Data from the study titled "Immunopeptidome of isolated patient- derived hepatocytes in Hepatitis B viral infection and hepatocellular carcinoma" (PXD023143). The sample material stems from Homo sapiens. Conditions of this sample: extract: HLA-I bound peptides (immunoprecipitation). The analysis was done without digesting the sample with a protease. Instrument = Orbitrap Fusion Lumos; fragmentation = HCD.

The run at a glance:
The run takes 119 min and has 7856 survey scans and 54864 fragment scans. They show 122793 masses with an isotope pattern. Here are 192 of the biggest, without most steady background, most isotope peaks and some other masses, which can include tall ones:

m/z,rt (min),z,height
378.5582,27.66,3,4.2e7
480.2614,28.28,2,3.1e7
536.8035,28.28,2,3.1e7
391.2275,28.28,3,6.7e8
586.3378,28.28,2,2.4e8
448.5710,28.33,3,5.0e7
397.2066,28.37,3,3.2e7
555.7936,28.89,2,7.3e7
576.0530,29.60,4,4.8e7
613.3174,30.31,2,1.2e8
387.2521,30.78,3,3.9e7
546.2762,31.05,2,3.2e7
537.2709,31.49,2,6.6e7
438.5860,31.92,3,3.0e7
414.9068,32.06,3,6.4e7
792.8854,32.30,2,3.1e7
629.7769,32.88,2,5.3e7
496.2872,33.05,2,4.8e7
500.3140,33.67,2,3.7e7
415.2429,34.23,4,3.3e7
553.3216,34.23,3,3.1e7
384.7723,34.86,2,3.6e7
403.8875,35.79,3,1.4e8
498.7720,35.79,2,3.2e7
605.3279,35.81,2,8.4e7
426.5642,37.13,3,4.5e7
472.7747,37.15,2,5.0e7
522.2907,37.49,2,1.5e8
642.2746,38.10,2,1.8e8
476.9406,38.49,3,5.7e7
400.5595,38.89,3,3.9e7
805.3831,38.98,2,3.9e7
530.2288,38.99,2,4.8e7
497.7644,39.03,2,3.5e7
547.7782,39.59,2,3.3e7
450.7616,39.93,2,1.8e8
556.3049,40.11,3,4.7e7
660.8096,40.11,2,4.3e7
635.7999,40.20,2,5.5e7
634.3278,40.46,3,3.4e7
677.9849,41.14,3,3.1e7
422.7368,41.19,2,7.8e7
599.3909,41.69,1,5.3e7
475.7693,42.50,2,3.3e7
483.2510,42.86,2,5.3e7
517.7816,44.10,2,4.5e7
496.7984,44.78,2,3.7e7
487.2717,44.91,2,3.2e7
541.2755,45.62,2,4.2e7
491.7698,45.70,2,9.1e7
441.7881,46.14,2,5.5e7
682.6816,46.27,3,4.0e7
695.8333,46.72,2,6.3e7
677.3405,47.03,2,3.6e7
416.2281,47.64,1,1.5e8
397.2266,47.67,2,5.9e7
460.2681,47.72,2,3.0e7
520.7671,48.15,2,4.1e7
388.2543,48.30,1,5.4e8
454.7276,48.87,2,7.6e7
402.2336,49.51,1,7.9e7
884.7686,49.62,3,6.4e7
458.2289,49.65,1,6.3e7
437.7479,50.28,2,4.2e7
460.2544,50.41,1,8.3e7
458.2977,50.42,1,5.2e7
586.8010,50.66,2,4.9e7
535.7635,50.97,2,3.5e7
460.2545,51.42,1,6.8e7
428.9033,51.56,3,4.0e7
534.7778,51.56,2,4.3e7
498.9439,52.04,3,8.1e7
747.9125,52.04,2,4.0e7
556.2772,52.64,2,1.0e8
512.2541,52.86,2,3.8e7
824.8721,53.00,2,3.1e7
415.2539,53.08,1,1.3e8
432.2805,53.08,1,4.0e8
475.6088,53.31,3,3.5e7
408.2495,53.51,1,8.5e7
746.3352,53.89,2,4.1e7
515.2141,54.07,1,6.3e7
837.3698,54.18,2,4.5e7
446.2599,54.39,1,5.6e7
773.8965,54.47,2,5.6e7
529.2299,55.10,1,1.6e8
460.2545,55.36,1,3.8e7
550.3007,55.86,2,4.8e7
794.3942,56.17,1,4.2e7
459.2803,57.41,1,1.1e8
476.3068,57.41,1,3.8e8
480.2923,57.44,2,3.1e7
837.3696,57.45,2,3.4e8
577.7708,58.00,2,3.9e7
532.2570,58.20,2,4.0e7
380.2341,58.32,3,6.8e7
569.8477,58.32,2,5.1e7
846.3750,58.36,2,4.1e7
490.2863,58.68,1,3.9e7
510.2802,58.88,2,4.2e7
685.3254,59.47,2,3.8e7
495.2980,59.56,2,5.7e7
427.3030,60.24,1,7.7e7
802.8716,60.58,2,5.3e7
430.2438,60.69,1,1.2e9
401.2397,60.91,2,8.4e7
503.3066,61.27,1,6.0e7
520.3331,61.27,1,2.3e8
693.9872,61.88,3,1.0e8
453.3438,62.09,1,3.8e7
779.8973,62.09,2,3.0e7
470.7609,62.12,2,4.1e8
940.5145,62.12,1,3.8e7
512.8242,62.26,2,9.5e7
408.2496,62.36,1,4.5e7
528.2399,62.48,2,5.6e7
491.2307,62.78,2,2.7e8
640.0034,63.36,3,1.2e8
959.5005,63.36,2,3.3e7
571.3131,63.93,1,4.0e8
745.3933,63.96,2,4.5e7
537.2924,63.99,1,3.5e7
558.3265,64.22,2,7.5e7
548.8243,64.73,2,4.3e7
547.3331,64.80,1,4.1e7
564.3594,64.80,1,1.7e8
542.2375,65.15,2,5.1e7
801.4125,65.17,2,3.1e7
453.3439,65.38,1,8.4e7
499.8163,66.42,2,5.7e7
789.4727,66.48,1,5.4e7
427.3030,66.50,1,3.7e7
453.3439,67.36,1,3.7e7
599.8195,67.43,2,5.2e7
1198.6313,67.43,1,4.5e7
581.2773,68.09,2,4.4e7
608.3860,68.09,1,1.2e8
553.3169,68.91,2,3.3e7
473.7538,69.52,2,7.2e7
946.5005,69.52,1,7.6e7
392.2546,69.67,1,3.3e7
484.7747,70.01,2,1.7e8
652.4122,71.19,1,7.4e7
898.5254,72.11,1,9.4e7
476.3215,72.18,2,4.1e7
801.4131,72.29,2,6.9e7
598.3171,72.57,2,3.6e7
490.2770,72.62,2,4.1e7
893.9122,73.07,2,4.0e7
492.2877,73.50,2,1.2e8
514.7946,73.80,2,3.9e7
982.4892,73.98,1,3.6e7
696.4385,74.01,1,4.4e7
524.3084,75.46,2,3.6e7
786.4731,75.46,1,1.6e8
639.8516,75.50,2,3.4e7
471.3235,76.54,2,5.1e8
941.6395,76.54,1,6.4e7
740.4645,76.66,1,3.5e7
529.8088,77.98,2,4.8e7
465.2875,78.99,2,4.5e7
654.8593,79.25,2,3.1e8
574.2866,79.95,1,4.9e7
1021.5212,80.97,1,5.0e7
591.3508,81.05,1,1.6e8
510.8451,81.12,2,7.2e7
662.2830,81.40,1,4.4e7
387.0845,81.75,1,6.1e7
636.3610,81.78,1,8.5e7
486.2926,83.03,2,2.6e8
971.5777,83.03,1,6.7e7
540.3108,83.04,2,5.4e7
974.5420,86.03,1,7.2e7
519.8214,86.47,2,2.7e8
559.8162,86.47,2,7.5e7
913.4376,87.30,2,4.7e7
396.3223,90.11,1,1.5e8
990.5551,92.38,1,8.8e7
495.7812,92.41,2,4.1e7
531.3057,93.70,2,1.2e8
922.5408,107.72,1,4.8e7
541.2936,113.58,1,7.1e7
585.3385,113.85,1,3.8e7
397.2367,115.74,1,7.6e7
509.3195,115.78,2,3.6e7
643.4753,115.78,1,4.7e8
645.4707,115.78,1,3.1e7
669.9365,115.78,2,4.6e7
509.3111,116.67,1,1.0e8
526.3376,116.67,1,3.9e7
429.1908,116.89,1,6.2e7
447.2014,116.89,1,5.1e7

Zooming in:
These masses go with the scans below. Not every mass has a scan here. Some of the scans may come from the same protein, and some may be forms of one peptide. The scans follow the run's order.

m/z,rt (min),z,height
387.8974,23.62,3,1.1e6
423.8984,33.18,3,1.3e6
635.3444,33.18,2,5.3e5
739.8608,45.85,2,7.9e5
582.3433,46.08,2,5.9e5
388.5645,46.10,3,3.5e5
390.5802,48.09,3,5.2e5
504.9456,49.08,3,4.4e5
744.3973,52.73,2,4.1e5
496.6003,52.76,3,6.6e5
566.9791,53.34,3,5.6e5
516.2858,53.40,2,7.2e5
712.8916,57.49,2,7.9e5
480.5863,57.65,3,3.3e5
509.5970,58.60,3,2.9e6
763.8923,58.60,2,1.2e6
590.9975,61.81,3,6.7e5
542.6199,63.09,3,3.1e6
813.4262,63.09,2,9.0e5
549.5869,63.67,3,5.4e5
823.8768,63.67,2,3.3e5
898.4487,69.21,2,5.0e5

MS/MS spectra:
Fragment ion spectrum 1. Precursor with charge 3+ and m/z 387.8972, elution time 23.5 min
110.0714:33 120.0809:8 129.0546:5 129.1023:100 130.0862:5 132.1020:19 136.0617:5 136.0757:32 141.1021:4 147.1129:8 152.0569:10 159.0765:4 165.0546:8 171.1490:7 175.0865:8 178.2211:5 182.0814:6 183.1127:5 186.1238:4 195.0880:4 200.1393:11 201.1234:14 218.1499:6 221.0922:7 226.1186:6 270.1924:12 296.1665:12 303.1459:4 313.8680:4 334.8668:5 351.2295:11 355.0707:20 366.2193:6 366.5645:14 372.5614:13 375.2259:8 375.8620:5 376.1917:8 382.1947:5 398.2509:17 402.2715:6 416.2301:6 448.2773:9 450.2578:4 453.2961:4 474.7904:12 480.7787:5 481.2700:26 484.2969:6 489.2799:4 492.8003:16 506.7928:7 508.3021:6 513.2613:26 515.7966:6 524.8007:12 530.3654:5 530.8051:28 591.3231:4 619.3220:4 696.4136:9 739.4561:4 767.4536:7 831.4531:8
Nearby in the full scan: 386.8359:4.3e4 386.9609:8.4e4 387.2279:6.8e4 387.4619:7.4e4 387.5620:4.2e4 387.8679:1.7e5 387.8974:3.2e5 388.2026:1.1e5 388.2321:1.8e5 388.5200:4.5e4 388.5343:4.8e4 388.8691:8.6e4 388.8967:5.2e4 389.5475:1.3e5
Putative IDs:
1. RLQM[+15.9949]SKAKAI (prob. 0.90)
Protein: Acyl-coenzyme A synthetase ACSM2B, mitochondrial (ACSM2B, Q68CK6) (or a close relative)
Peak annotations: 132.10 (y1); 270.19 (b2); 366.56 (p-CH4SO(3+)); 398.25 (b3); 402.27 (y4); 416.23 (b7(2+)); 506.79 (b9-H2O(2+)); 515.80 (b9(2+)); 530.37 (y5); 696.41 (b6-CH4SO); 767.45 (b7-CH4SO); 831.45 (b7)

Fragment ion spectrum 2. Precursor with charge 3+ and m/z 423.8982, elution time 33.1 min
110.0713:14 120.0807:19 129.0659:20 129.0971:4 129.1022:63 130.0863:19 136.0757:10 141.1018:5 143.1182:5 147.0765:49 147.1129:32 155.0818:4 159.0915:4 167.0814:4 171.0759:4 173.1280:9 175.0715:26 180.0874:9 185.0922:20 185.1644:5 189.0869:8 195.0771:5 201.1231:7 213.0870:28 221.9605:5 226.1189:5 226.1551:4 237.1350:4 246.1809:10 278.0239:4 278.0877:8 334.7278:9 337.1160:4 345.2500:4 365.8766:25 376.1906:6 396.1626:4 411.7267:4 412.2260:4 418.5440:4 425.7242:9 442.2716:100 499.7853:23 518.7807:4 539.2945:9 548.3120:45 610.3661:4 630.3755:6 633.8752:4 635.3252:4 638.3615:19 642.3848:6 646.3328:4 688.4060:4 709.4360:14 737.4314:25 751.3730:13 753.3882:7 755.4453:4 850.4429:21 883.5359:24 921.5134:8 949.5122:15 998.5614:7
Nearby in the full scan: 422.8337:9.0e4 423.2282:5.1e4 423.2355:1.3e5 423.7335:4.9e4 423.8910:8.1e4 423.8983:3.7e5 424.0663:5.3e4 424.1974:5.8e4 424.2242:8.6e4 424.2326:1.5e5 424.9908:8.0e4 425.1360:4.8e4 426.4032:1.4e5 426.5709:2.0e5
Putative IDs:
1. SSPDPVRGEVVK (prob. 0.99)
Protein: Acyl-coenzyme A synthetase ACSM2B, mitochondrial (ACSM2B, Q68CK6) (or a close relative)
Peak annotations: 129.10 (y1-H2O); 130.09 (y1-NH3); 147.08 (a2); 147.11 (y1); 167.08 (SP-H2O internal); 173.13 (y3(2+)); 175.07 (b2); 185.09 (SP internal); 213.09 (PD internal); 246.18 (y2); 345.25 (y3); 365.88 (y10(3+)); 442.27 (y8(2+)); 499.79 (y9(2+)); 539.29 (PVRGE internal); 548.31 (y10(2+)); 638.36 (PVRGEV internal); 883.54 (y8); 998.56 (y9)

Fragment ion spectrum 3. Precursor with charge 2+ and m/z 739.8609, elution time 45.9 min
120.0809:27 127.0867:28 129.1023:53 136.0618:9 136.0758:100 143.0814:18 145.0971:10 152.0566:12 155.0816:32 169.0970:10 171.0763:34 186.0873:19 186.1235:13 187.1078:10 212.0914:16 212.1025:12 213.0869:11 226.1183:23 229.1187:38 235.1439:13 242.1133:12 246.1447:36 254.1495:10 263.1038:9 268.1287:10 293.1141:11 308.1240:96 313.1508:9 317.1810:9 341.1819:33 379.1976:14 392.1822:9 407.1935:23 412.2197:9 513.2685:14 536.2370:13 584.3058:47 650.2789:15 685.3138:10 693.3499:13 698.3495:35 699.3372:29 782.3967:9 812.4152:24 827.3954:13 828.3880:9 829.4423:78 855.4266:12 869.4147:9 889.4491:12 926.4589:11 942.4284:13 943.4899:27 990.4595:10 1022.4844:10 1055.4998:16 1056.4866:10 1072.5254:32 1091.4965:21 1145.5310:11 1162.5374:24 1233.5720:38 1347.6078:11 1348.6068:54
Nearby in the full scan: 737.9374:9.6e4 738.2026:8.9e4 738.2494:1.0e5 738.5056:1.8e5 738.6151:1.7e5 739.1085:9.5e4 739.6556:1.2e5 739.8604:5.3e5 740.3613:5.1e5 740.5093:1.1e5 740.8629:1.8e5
Putative IDs:
1. SGYVENPDKTAANI (prob. 0.99)
Protein: Acyl-coenzyme A synthetase ACSM2B, mitochondrial (ACSM2B, Q68CK6)
Peak annotations: 136.08 (imm. Y); 143.08 (AA internal); 186.09 (AN internal); 212.10 (NP internal); 213.09 (PD internal); 229.12 (y2-NH3); 246.14 (y2); 308.12 (b3); 317.18 (y3); 341.18 (PDK internal); 379.20 (a4); 392.18 (YVE internal); 407.19 (b4); 513.27 (PDKTA internal); 536.24 (b5); 584.31 (PDKTAA internal); 650.28 (b6); 812.42 (y8-NH3); 829.44 (y8); 926.46 (y9-NH3); 943.49 (y9); 990.46 (b9); 1055.50 (y10-NH3); 1072.53 (y10); 1091.50 (b10); 1162.54 (b11); 1233.57 (b12); 1347.61 (b13)

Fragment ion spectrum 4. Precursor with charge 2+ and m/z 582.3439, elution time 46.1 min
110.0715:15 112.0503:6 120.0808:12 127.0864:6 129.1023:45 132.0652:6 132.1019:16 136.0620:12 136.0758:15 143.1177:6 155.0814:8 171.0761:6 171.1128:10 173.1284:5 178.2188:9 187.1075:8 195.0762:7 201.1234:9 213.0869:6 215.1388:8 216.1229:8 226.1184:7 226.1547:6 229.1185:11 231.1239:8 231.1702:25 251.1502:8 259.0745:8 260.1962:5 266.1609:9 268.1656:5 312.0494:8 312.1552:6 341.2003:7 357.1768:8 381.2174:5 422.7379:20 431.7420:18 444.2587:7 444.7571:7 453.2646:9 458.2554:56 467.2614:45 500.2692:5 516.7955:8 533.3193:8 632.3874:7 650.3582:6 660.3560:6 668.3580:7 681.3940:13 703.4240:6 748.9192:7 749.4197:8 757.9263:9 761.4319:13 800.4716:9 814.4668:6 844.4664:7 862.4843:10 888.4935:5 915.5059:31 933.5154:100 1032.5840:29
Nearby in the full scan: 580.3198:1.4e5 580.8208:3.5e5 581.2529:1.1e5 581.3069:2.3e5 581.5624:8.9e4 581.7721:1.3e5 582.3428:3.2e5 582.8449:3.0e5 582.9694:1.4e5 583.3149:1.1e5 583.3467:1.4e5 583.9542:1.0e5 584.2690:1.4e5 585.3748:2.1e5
Putative IDs:
1. KHPAVVETAVI (prob. 0.99)
Protein: Acyl-coenzyme A synthetase ACSM2B, mitochondrial (ACSM2B, Q68CK6)
Peak annotations: 110.07 (imm. H); 132.10 (y1); 143.12 (AV-CO internal); 171.11 (AV internal); 201.12 (VE-CO internal); 229.12 (VE internal); 231.17 (y2); 266.16 (b2); 268.17 (PAV internal); 381.22 (b7(2+)); 422.74 (b8-H2O(2+)); 431.74 (b8(2+)); 458.26 (b9-H2O(2+)); 467.26 (b9(2+)); 516.80 (b10(2+)); 533.32 (b5); 632.39 (b6); 761.43 (b7); 844.47 (b8-H2O); 862.48 (b8); 915.51 (b9-H2O); 933.52 (b9); 1032.58 (b10)

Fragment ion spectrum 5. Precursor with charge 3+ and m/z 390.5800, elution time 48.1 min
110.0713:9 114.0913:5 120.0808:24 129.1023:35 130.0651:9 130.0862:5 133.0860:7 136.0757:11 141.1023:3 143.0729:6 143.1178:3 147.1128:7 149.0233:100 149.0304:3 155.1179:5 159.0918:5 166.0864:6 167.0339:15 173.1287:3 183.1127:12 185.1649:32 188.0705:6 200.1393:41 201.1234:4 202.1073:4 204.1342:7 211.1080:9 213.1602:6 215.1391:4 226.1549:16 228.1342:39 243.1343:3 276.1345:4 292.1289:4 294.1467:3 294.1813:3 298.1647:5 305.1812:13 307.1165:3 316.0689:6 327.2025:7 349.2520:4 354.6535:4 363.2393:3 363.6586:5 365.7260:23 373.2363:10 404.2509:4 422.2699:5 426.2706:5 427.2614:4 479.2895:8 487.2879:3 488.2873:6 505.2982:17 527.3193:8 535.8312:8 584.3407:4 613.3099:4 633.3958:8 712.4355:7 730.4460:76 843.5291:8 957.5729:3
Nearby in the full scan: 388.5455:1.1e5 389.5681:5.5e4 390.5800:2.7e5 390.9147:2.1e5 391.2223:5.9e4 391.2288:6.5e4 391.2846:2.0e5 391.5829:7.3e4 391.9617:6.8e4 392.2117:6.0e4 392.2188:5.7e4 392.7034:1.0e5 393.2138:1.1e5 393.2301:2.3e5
Putative IDs:
1. VLNLPKTVTGK (prob. 0.99)
Protein: Acyl-coenzyme A synthetase ACSM2B, mitochondrial (ACSM2B, Q68CK6) (or a close relative)
Peak annotations: 129.10 (y1-H2O); 130.09 (y1-NH3); 147.11 (y1); 185.16 (a2); 204.13 (y2); 213.16 (b2); 305.18 (y3); 327.20 (b3); 365.73 (y7(2+)); 404.25 (y4); 422.27 (y8(2+)); 426.27 (PKTV internal); 479.29 (y9(2+)); 487.29 (y5-H2O); 505.30 (y5); 527.32 (y10-NH3(2+)); 535.83 (y10(2+)); 584.34 (PKTVTG internal); 633.40 (y6); 712.44 (y7-H2O); 730.45 (y7); 843.53 (y8); 957.57 (y9)

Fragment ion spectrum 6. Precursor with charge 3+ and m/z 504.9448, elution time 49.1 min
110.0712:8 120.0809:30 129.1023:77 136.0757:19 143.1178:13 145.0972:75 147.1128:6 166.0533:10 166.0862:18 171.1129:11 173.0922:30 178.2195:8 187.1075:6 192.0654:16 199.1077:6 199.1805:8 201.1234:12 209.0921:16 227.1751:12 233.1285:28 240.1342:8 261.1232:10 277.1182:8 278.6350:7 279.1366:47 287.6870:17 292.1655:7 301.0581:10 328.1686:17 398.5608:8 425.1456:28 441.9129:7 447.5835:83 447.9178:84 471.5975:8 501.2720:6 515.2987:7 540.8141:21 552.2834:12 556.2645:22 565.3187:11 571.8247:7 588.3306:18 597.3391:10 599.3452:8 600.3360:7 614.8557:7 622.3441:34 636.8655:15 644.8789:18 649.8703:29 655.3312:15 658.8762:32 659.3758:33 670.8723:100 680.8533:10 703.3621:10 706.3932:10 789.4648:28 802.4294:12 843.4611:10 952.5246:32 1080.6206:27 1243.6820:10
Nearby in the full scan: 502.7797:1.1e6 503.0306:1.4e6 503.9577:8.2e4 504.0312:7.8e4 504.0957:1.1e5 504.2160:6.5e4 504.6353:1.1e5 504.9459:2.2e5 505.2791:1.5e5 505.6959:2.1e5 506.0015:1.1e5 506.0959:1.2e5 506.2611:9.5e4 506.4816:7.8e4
Putative IDs:
1. TAPYKYPRKIEF (prob. 0.99)
Protein: Acyl-coenzyme A synthetase ACSM2B, mitochondrial (ACSM2B, Q68CK6) (or a close relative)
Peak annotations: 120.08 (imm. F); 136.08 (imm. Y); 145.10 (a2); 166.09 (y1); 173.09 (b2); 277.12 (y2-H2O); 447.58 (y10(3+)); 447.92 (y10(3+) 13C); 540.81 (y8(2+)); 552.28 (PYKY internal); 622.34 (y9(2+)); 670.87 (y10(2+)); 706.39 (y11(2+)); 789.46 (y6); 952.52 (y7); 1080.62 (y8); 1243.68 (y9)

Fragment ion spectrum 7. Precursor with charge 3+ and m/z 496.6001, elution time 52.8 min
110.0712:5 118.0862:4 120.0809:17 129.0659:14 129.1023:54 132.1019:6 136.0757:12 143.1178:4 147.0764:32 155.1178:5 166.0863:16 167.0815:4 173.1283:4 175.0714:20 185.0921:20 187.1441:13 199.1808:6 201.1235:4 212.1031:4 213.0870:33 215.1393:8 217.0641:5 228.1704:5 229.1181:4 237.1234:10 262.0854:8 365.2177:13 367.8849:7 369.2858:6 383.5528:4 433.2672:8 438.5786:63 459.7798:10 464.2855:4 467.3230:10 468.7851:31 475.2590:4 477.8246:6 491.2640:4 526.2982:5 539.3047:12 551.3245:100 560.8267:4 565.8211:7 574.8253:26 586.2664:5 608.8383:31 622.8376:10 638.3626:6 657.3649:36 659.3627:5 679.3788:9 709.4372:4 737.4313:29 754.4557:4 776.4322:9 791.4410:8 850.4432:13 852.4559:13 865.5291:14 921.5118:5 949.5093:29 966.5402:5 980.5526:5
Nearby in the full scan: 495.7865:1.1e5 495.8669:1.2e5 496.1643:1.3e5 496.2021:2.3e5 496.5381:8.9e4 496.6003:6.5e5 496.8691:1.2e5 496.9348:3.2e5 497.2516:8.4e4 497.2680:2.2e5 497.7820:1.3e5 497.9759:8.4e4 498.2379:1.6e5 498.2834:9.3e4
Compared with scan 2, the neutral mass is about 218.11 Da heavier. Shared peaks include that scan's b2. Shifted by that mass, divided by the ion's charge: scan 2's y1 to 365.22 (y3 here), y2 to 464.29 (y4 here), y8(2+) to 551.32 (y10(2+) here), y9(2+) to 608.84 (y11(2+) here), y10(2+) to 657.36 (y12(2+) here).
Putative IDs:
1. SSPDPVRGEVVKAF (prob. 0.99)
Protein: Acyl-coenzyme A synthetase ACSM2B, mitochondrial (ACSM2B, Q68CK6) (or a close relative)
Peak annotations: 120.08 (imm. F); 147.08 (a2); 166.09 (y1); 175.07 (b2); 237.12 (y2); 365.22 (y3); 438.58 (y12(3+)); 464.29 (y4); 551.32 (y10(2+)); 608.84 (y11(2+)); 638.36 (PVRGEV internal); 657.36 (y12(2+))

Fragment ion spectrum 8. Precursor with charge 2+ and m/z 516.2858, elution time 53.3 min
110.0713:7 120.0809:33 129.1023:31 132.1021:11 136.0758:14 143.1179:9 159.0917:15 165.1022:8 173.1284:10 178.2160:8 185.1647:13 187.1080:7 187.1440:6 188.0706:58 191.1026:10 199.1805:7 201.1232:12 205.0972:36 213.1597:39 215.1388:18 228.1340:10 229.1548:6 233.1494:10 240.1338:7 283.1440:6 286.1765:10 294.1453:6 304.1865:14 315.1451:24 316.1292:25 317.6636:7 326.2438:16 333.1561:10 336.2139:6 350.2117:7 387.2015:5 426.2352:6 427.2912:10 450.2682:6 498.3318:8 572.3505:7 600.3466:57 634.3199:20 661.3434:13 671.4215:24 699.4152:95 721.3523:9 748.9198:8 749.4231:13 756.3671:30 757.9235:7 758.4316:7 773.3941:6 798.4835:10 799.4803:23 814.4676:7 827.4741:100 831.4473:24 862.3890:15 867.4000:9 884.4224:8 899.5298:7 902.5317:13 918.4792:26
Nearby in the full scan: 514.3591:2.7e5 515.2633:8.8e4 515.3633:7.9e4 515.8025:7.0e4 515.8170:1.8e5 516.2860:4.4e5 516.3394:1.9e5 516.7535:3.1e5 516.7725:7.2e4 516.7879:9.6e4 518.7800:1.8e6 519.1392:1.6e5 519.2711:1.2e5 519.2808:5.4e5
Putative IDs:
1. LSGIQRATW (prob. 0.98)
Protein: Small ribosomal subunit protein uS14m (MRPS14, O60783)
Peak annotations: 159.09 (imm. W); 173.13 (a2); 201.12 (b2); 205.10 (y1); 240.13 (b3-H2O); 661.34 (y5); 799.48 (a8); 827.47 (b8); 831.45 (y7); 918.48 (y8)

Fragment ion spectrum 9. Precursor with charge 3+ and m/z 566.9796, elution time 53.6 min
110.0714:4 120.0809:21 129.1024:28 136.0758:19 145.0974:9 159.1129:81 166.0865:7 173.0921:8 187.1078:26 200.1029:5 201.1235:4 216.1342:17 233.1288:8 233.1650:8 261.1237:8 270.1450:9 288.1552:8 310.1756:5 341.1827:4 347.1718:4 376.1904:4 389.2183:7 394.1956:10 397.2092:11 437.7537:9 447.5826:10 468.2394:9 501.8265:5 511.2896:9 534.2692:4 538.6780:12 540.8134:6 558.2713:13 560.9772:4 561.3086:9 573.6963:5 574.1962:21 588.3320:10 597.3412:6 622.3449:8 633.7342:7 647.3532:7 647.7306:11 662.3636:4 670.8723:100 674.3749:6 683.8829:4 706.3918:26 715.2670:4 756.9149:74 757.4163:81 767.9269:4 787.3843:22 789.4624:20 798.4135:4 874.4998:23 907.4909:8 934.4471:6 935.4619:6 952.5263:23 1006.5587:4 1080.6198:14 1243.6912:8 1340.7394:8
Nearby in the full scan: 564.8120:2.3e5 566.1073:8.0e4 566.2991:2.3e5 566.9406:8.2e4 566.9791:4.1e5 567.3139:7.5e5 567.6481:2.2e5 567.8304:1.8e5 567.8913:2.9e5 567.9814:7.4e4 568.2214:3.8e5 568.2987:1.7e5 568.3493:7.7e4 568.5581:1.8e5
Relative to scan 6, this peptide measures about 186.10 Da heavier. The peaks in common include scan 6's y6, y7, y8, y8(2+), y9, y9(2+), y10(2+) and y11(2+).
Putative IDs:
1. SVTAPYKYPRKIEF (prob. 0.99)
Protein: Acyl-coenzyme A synthetase ACSM2B, mitochondrial (ACSM2B, Q68CK6) (or a close relative)
Peak annotations: 120.08 (imm. F); 136.08 (imm. Y); 145.10 (TA-CO internal); 159.11 (a2); 166.09 (y1); 173.09 (TA internal); 187.11 (b2); 201.12 (VT internal); 233.13 (PY-CO internal); 261.12 (PY internal); 270.15 (b3-H2O); 288.16 (b3); 341.18 (b4-H2O); 389.22 (PYK internal); 540.81 (y8(2+)); 560.98 (p-H2O(3+)); 561.31 (p-NH3(3+)); 622.34 (y9(2+)); 662.36 (y10-NH3(2+)); 670.87 (y10(2+)); 706.39 (y11(2+)); 756.91 (y12(2+)); 757.42 (y12(2+) 13C); 789.46 (y6); 952.53 (y7); 1080.62 (y8); 1243.69 (y9); 1340.74 (y10)

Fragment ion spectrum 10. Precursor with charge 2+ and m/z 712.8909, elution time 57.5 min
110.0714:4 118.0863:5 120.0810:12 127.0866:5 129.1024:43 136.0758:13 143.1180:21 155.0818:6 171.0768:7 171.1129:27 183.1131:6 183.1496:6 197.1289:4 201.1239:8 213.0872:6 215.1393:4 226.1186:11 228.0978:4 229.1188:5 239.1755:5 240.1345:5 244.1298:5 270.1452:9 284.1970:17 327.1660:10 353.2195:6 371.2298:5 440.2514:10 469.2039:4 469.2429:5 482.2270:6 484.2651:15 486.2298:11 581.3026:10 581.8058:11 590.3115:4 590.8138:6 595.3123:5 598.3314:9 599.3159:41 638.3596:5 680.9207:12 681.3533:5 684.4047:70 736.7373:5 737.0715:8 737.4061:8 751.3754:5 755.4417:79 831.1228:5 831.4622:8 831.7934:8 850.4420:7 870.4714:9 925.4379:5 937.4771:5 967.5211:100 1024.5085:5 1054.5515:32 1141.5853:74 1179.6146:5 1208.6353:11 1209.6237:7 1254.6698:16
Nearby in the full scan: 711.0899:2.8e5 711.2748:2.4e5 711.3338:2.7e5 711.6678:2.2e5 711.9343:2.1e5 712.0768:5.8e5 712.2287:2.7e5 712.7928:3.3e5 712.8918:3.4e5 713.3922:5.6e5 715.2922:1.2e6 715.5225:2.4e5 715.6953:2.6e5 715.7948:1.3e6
Putative IDs:
1. AVISSPDPVRGEVV (prob. 0.99)
Protein: Acyl-coenzyme A synthetase ACSM2B, mitochondrial (ACSM2B, Q68CK6) (or a close relative)
Peak annotations: 118.09 (y1); 143.12 (a2); 171.11 (b2); 183.11 (IS-H2O internal); 197.13 (PV internal); 201.12 (IS internal); 213.09 (PD internal); 229.12 (EV internal); 284.20 (b3); 353.22 (b4-H2O); 371.23 (b4); 440.25 (b5-H2O); 484.27 (y9(2+)); 638.36 (PVRGEV internal); 755.44 (y7); 870.47 (y8); 967.52 (y9); 1054.55 (y10); 1141.59 (y11); 1208.64 (b12); 1254.67 (y12)

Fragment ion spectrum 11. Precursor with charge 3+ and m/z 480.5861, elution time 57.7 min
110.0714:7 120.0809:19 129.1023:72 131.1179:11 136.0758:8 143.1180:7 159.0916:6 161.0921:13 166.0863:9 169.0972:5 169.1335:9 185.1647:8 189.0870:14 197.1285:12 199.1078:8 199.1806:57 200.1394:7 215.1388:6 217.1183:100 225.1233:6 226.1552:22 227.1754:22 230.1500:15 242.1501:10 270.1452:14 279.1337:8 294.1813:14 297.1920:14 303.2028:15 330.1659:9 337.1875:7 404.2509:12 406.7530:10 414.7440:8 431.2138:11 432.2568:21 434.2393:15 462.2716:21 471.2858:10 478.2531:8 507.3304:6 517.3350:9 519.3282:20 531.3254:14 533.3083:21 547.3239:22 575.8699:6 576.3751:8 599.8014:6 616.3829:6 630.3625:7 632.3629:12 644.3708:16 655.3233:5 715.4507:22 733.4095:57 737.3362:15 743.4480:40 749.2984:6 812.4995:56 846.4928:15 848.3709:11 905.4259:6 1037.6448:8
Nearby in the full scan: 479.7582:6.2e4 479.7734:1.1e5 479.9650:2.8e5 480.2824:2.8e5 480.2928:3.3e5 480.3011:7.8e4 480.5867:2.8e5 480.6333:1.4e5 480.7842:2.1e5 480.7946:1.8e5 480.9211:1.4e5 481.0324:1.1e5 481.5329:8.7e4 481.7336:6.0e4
Putative IDs:
1. LQWGHQEVPAKF (prob. 0.90)
Protein: Acyl-coenzyme A synthetase ACSM2B, mitochondrial (ACSM2B, Q68CK6) (or a close relative)
Peak annotations: 110.07 (imm. H); 120.08 (imm. F); 159.09 (imm. W); 166.09 (y1); 225.12 (b2-NH3); 242.15 (b2); 294.18 (y2); 462.27 (y4); 478.25 (y8(2+)); 599.80 (y10(2+)); 655.32 (y11-NH3(2+))
Likely co-fragmented peptide: ILTDITKGV, 2+, precursor 480.29. Ions: 227.18 (b2); 303.20 (y3); 404.25 (y4); 517.34 (y5); 632.36 (y6); 733.41 (y7); 846.49 (y8)

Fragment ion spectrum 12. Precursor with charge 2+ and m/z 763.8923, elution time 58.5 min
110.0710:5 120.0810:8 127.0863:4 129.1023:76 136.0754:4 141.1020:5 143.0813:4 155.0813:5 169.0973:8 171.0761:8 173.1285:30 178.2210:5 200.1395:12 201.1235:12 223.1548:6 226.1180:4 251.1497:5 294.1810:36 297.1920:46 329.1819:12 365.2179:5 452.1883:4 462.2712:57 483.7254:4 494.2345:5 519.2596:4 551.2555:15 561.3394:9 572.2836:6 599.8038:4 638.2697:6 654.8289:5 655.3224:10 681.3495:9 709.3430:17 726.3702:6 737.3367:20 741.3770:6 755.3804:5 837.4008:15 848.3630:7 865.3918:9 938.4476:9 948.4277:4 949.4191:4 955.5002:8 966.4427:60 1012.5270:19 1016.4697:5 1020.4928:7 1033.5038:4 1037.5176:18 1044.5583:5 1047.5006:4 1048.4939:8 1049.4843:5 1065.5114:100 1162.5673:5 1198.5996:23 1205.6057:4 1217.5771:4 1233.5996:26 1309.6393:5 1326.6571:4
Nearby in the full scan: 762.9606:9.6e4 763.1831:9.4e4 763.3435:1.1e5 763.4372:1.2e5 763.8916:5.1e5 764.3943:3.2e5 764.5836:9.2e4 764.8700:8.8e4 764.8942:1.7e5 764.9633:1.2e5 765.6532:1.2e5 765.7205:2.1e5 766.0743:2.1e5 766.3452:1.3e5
Compared with scan 11, this peptide measures about 87.03 Da heavier. The peaks in common include scan 11's y2, y4 and y10(2+). Shifted by that mass: scan 11's b2 to 329.18 (b3 here).
Putative IDs:
1. SLQWGHQEVPAKF (prob. 0.99)
Protein: Acyl-coenzyme A synthetase ACSM2B, mitochondrial (ACSM2B, Q68CK6) (or a close relative)
Peak annotations: 110.07 (imm. H); 120.08 (imm. F); 141.10 (PA-CO internal); 169.10 (PA internal); 173.13 (a2); 200.14 (AK internal); 201.12 (b2); 294.18 (y2); 297.19 (PAK internal); 329.18 (b3); 365.22 (y3); 452.19 (GHQE internal); 462.27 (y4); 483.73 (b8(2+)); 494.23 (HQEV internal); 561.34 (y5); 572.28 (b5); 599.80 (y10(2+)); 654.83 (y11-H2O(2+)); 655.32 (y11-NH3(2+)); 681.35 (b12(2+)); 709.34 (b6); 755.38 (p-NH3(2+)); 837.40 (b7); 938.45 (a8); 948.43 (b8-H2O); 949.42 (b8-NH3); 955.50 (y8); 966.44 (b8); 1012.53 (y9); 1037.52 (a9); 1047.50 (b9-H2O); 1048.49 (b9-NH3); 1065.51 (b9); 1162.57 (b10); 1198.60 (y10); 1205.61 (a11); 1233.60 (b11); 1309.64 (y11-NH3); 1326.66 (y11)

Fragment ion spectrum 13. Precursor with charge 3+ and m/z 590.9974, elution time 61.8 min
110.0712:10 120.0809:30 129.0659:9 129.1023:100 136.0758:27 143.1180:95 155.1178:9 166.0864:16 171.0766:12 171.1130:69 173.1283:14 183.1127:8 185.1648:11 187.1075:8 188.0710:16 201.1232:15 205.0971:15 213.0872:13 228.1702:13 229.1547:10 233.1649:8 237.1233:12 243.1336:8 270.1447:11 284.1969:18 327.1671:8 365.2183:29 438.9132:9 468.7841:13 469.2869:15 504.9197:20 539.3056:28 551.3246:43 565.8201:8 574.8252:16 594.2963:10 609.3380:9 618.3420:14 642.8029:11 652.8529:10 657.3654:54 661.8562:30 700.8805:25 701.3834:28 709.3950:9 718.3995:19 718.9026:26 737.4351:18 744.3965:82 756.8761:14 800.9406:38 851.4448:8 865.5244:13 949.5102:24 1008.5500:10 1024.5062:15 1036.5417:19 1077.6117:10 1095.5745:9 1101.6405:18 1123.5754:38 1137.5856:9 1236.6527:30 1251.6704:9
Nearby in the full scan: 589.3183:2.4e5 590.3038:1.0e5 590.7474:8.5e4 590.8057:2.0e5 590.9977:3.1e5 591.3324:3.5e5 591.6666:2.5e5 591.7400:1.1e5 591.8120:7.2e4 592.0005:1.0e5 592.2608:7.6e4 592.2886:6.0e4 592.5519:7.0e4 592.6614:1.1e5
Against scan 7, the neutral mass is about 283.19 Da heavier. Shared peaks include that scan's y1, y2, y3, y10(2+) and y12(2+).
Putative IDs:
1. AVISSPDPVRGEVVKAF (prob. 0.99)
Protein: Acyl-coenzyme A synthetase ACSM2B, mitochondrial (ACSM2B, Q68CK6) (or a close relative)
Peak annotations: 120.08 (imm. F); 143.12 (a2); 166.09 (y1); 171.11 (b2); 183.11 (y3(2+)); 237.12 (y2); 284.20 (b3); 365.22 (y3); 551.32 (y10(2+)); 657.37 (y12(2+)); 700.88 (y13(2+)); 701.38 (y13(2+) 13C); 744.40 (y14(2+)); 800.94 (y15(2+)); 1101.64 (y10)

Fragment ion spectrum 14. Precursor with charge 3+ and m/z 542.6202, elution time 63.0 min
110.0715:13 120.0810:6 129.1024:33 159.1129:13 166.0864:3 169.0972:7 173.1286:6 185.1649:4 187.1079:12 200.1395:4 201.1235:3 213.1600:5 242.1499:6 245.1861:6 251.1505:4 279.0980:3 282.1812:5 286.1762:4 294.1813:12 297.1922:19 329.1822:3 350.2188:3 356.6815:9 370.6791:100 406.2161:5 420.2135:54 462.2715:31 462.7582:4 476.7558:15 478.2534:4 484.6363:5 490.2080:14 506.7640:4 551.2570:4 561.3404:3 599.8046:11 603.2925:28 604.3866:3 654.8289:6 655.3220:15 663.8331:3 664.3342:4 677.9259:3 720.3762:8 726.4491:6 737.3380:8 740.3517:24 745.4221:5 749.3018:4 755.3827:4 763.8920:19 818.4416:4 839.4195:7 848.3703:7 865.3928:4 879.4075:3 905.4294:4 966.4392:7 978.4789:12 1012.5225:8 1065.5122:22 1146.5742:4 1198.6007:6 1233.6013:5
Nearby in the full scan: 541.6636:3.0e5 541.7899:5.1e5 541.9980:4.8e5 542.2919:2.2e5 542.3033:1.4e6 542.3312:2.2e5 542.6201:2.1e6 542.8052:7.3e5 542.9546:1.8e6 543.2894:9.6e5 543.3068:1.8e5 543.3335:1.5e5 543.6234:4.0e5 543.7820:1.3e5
Relative to scan 12, this peptide measures about 99.07 Da heavier. Recurring here: scan 12's y2, y4, y5, y9, y10 and y10(2+). Moved by the same mass: that scan's b8 to 1065.51 (b9 here).
Putative IDs:
1. VSLQWGHQEVPAKF (prob. 0.99)
Protein: Acyl-coenzyme A synthetase ACSM2B, mitochondrial (ACSM2B, Q68CK6) (or a close relative)
Peak annotations: 110.07 (imm. H); 120.08 (imm. F); 159.11 (a2); 166.09 (y1); 169.10 (b2-H2O); 187.11 (b2); 282.18 (b3-H2O); 294.18 (y2); 297.19 (PAK internal); 329.18 (SLQ internal); 462.27 (y4); 478.25 (y8(2+)); 506.76 (y9(2+)); 561.34 (y5); 599.80 (y10(2+)); 654.83 (y11-H2O(2+)); 655.32 (y11-NH3(2+)); 663.83 (y11(2+)); 664.33 (y11(2+) 13C); 720.38 (y12(2+)); 755.38 (y13-NH3(2+)); 763.89 (y13(2+)); 818.44 (y7); 1012.52 (y9); 1065.51 (b9); 1146.57 (b10-H2O); 1198.60 (y10)

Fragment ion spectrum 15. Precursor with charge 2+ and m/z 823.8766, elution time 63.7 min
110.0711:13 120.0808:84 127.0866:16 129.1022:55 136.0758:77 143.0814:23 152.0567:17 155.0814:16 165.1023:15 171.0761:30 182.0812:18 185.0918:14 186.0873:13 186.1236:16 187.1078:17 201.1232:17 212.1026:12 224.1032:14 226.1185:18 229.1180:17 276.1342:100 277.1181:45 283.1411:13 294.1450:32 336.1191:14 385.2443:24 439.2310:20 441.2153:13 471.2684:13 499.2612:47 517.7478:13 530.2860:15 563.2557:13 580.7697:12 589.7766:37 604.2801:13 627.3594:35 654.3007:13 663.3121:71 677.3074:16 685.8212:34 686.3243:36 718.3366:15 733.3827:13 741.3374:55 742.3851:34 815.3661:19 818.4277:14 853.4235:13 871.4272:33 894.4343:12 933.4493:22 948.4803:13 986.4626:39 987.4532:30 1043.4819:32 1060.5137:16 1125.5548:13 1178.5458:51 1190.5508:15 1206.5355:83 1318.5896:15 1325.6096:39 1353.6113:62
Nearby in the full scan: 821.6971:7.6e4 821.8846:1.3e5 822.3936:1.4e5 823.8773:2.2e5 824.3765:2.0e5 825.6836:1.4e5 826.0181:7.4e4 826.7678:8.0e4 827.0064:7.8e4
Putative IDs:
1. GDRGIKDEDGYFQF (prob. 0.99)
Protein: Acyl-coenzyme A synthetase ACSM2B, mitochondrial (ACSM2B, Q68CK6) (or a close relative)
Peak annotations: 120.08 (imm. F); 136.08 (imm. Y); 276.13 (y2-H2O); 277.12 (y2-NH3); 294.15 (y2); 336.12 (DGY internal); 441.22 (y3); 471.27 (a5); 499.26 (b5); 604.28 (y4); 627.36 (b6); 677.31 (b12(2+)); 741.34 (b13(2+)); 742.39 (b7); 815.37 (p-NH3(2+)); 853.42 (b8-H2O); 871.43 (b8); 986.46 (b9); 1043.48 (b10); 1178.55 (a11); 1206.54 (b11); 1318.59 (y11); 1325.61 (a12); 1353.61 (b12)

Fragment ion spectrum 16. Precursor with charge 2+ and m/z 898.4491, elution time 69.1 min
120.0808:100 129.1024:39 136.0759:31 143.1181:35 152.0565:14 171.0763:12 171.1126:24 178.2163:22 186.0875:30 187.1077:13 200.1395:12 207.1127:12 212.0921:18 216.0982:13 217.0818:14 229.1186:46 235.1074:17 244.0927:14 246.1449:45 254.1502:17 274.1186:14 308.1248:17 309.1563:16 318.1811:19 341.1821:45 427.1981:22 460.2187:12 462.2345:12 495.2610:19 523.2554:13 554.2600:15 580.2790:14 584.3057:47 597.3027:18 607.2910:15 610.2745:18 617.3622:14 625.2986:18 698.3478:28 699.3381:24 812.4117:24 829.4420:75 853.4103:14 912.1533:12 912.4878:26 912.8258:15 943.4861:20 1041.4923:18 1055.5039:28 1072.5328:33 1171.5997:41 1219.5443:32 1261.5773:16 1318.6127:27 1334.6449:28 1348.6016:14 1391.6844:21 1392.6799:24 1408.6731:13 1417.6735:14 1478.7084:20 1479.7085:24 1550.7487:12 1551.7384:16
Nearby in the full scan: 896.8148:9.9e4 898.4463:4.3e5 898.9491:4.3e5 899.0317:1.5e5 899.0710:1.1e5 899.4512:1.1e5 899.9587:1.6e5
Against scan 3, this peptide measures about 317.18 Da heavier. The peaks in common include scan 3's y2, y8, y9 and y10. Shifted by that mass: that scan's b3 to 625.30 (b6 here), b5 to 853.41 (b8 here), b10 to 1408.67 (b13 here), b11 to 1479.71 (b14 here), b12 to 1550.75 (b15 here).
Putative IDs:
1. GIFSGYVENPDKTAANI (prob. 0.99)
Protein: Acyl-coenzyme A synthetase ACSM2B, mitochondrial (ACSM2B, Q68CK6)
Peak annotations: 120.08 (imm. F); 136.08 (imm. Y); 143.12 (a2); 171.11 (b2); 186.09 (AN internal); 207.11 (FS-CO internal); 216.10 (EN-CO internal); 229.12 (y2-NH3); 235.11 (FS internal); 244.09 (EN internal); 246.14 (y2); 308.12 (SGY internal); 318.18 (b3); 341.18 (PDK internal); 462.23 (b5); 584.31 (PDKTAA internal); 597.30 (a6); 607.29 (b6-H2O); 617.36 (y6); 625.30 (b6); 812.41 (y8-NH3); 829.44 (y8); 853.41 (b8); 943.49 (y9); 1055.50 (y10-NH3); 1072.53 (y10); 1171.60 (y11); 1391.68 (y13); 1392.68 (y13 13C); 1408.67 (b13); 1478.71 (y14); 1479.71 (b14); 1550.75 (b15)

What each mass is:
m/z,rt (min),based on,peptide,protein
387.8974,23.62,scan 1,RLQM[+15.9949]SKAKAI,ACSM2B (or a close relative)
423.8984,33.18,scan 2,SSPDPVRGEVVK,ACSM2B (or a close relative)
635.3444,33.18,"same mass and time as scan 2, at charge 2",SSPDPVRGEVVK,ACSM2B (or a close relative)
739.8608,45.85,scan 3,SGYVENPDKTAANI,ACSM2B
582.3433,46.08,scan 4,KHPAVVETAVI,ACSM2B
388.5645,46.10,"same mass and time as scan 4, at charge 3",KHPAVVETAVI,ACSM2B
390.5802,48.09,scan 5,VLNLPKTVTGK,ACSM2B (or a close relative)
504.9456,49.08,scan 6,TAPYKYPRKIEF,ACSM2B (or a close relative)
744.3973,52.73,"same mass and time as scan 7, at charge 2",SSPDPVRGEVVKAF,ACSM2B (or a close relative)
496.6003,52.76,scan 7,SSPDPVRGEVVKAF,ACSM2B (or a close relative)
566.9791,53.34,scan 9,SVTAPYKYPRKIEF,ACSM2B (or a close relative)
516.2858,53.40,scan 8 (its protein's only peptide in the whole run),LSGIQRATW,MRPS14 (rests on one peptide)
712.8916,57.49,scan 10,AVISSPDPVRGEVV,ACSM2B (or a close relative)
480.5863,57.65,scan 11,LQWGHQEVPAKF,ACSM2B (or a close relative)
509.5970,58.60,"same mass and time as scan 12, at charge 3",SLQWGHQEVPAKF,ACSM2B (or a close relative)
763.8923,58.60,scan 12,SLQWGHQEVPAKF,ACSM2B (or a close relative)
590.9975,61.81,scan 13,AVISSPDPVRGEVVKAF,ACSM2B (or a close relative)
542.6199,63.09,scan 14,VSLQWGHQEVPAKF,ACSM2B (or a close relative)
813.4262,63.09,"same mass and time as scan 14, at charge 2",VSLQWGHQEVPAKF,ACSM2B (or a close relative)
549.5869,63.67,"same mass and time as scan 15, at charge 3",GDRGIKDEDGYFQF,ACSM2B (or a close relative)
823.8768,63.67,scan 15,GDRGIKDEDGYFQF,ACSM2B (or a close relative)
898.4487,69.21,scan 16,GIFSGYVENPDKTAANI,ACSM2B

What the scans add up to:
- Scans 1, 2, 3, 4, 5, 6, 7, 9, 10, 11, 12, 13, 14, 15 and 16: 15 peptides of Acyl-coenzyme A synthetase ACSM2B, mitochondrial (ACSM2B, Q68CK6). These scans cover residues 31-44, 148-157, 421-437, 445-458, 484-508 and 533-557 of its 577 residues. 12 of the peptides could also come from a close relative.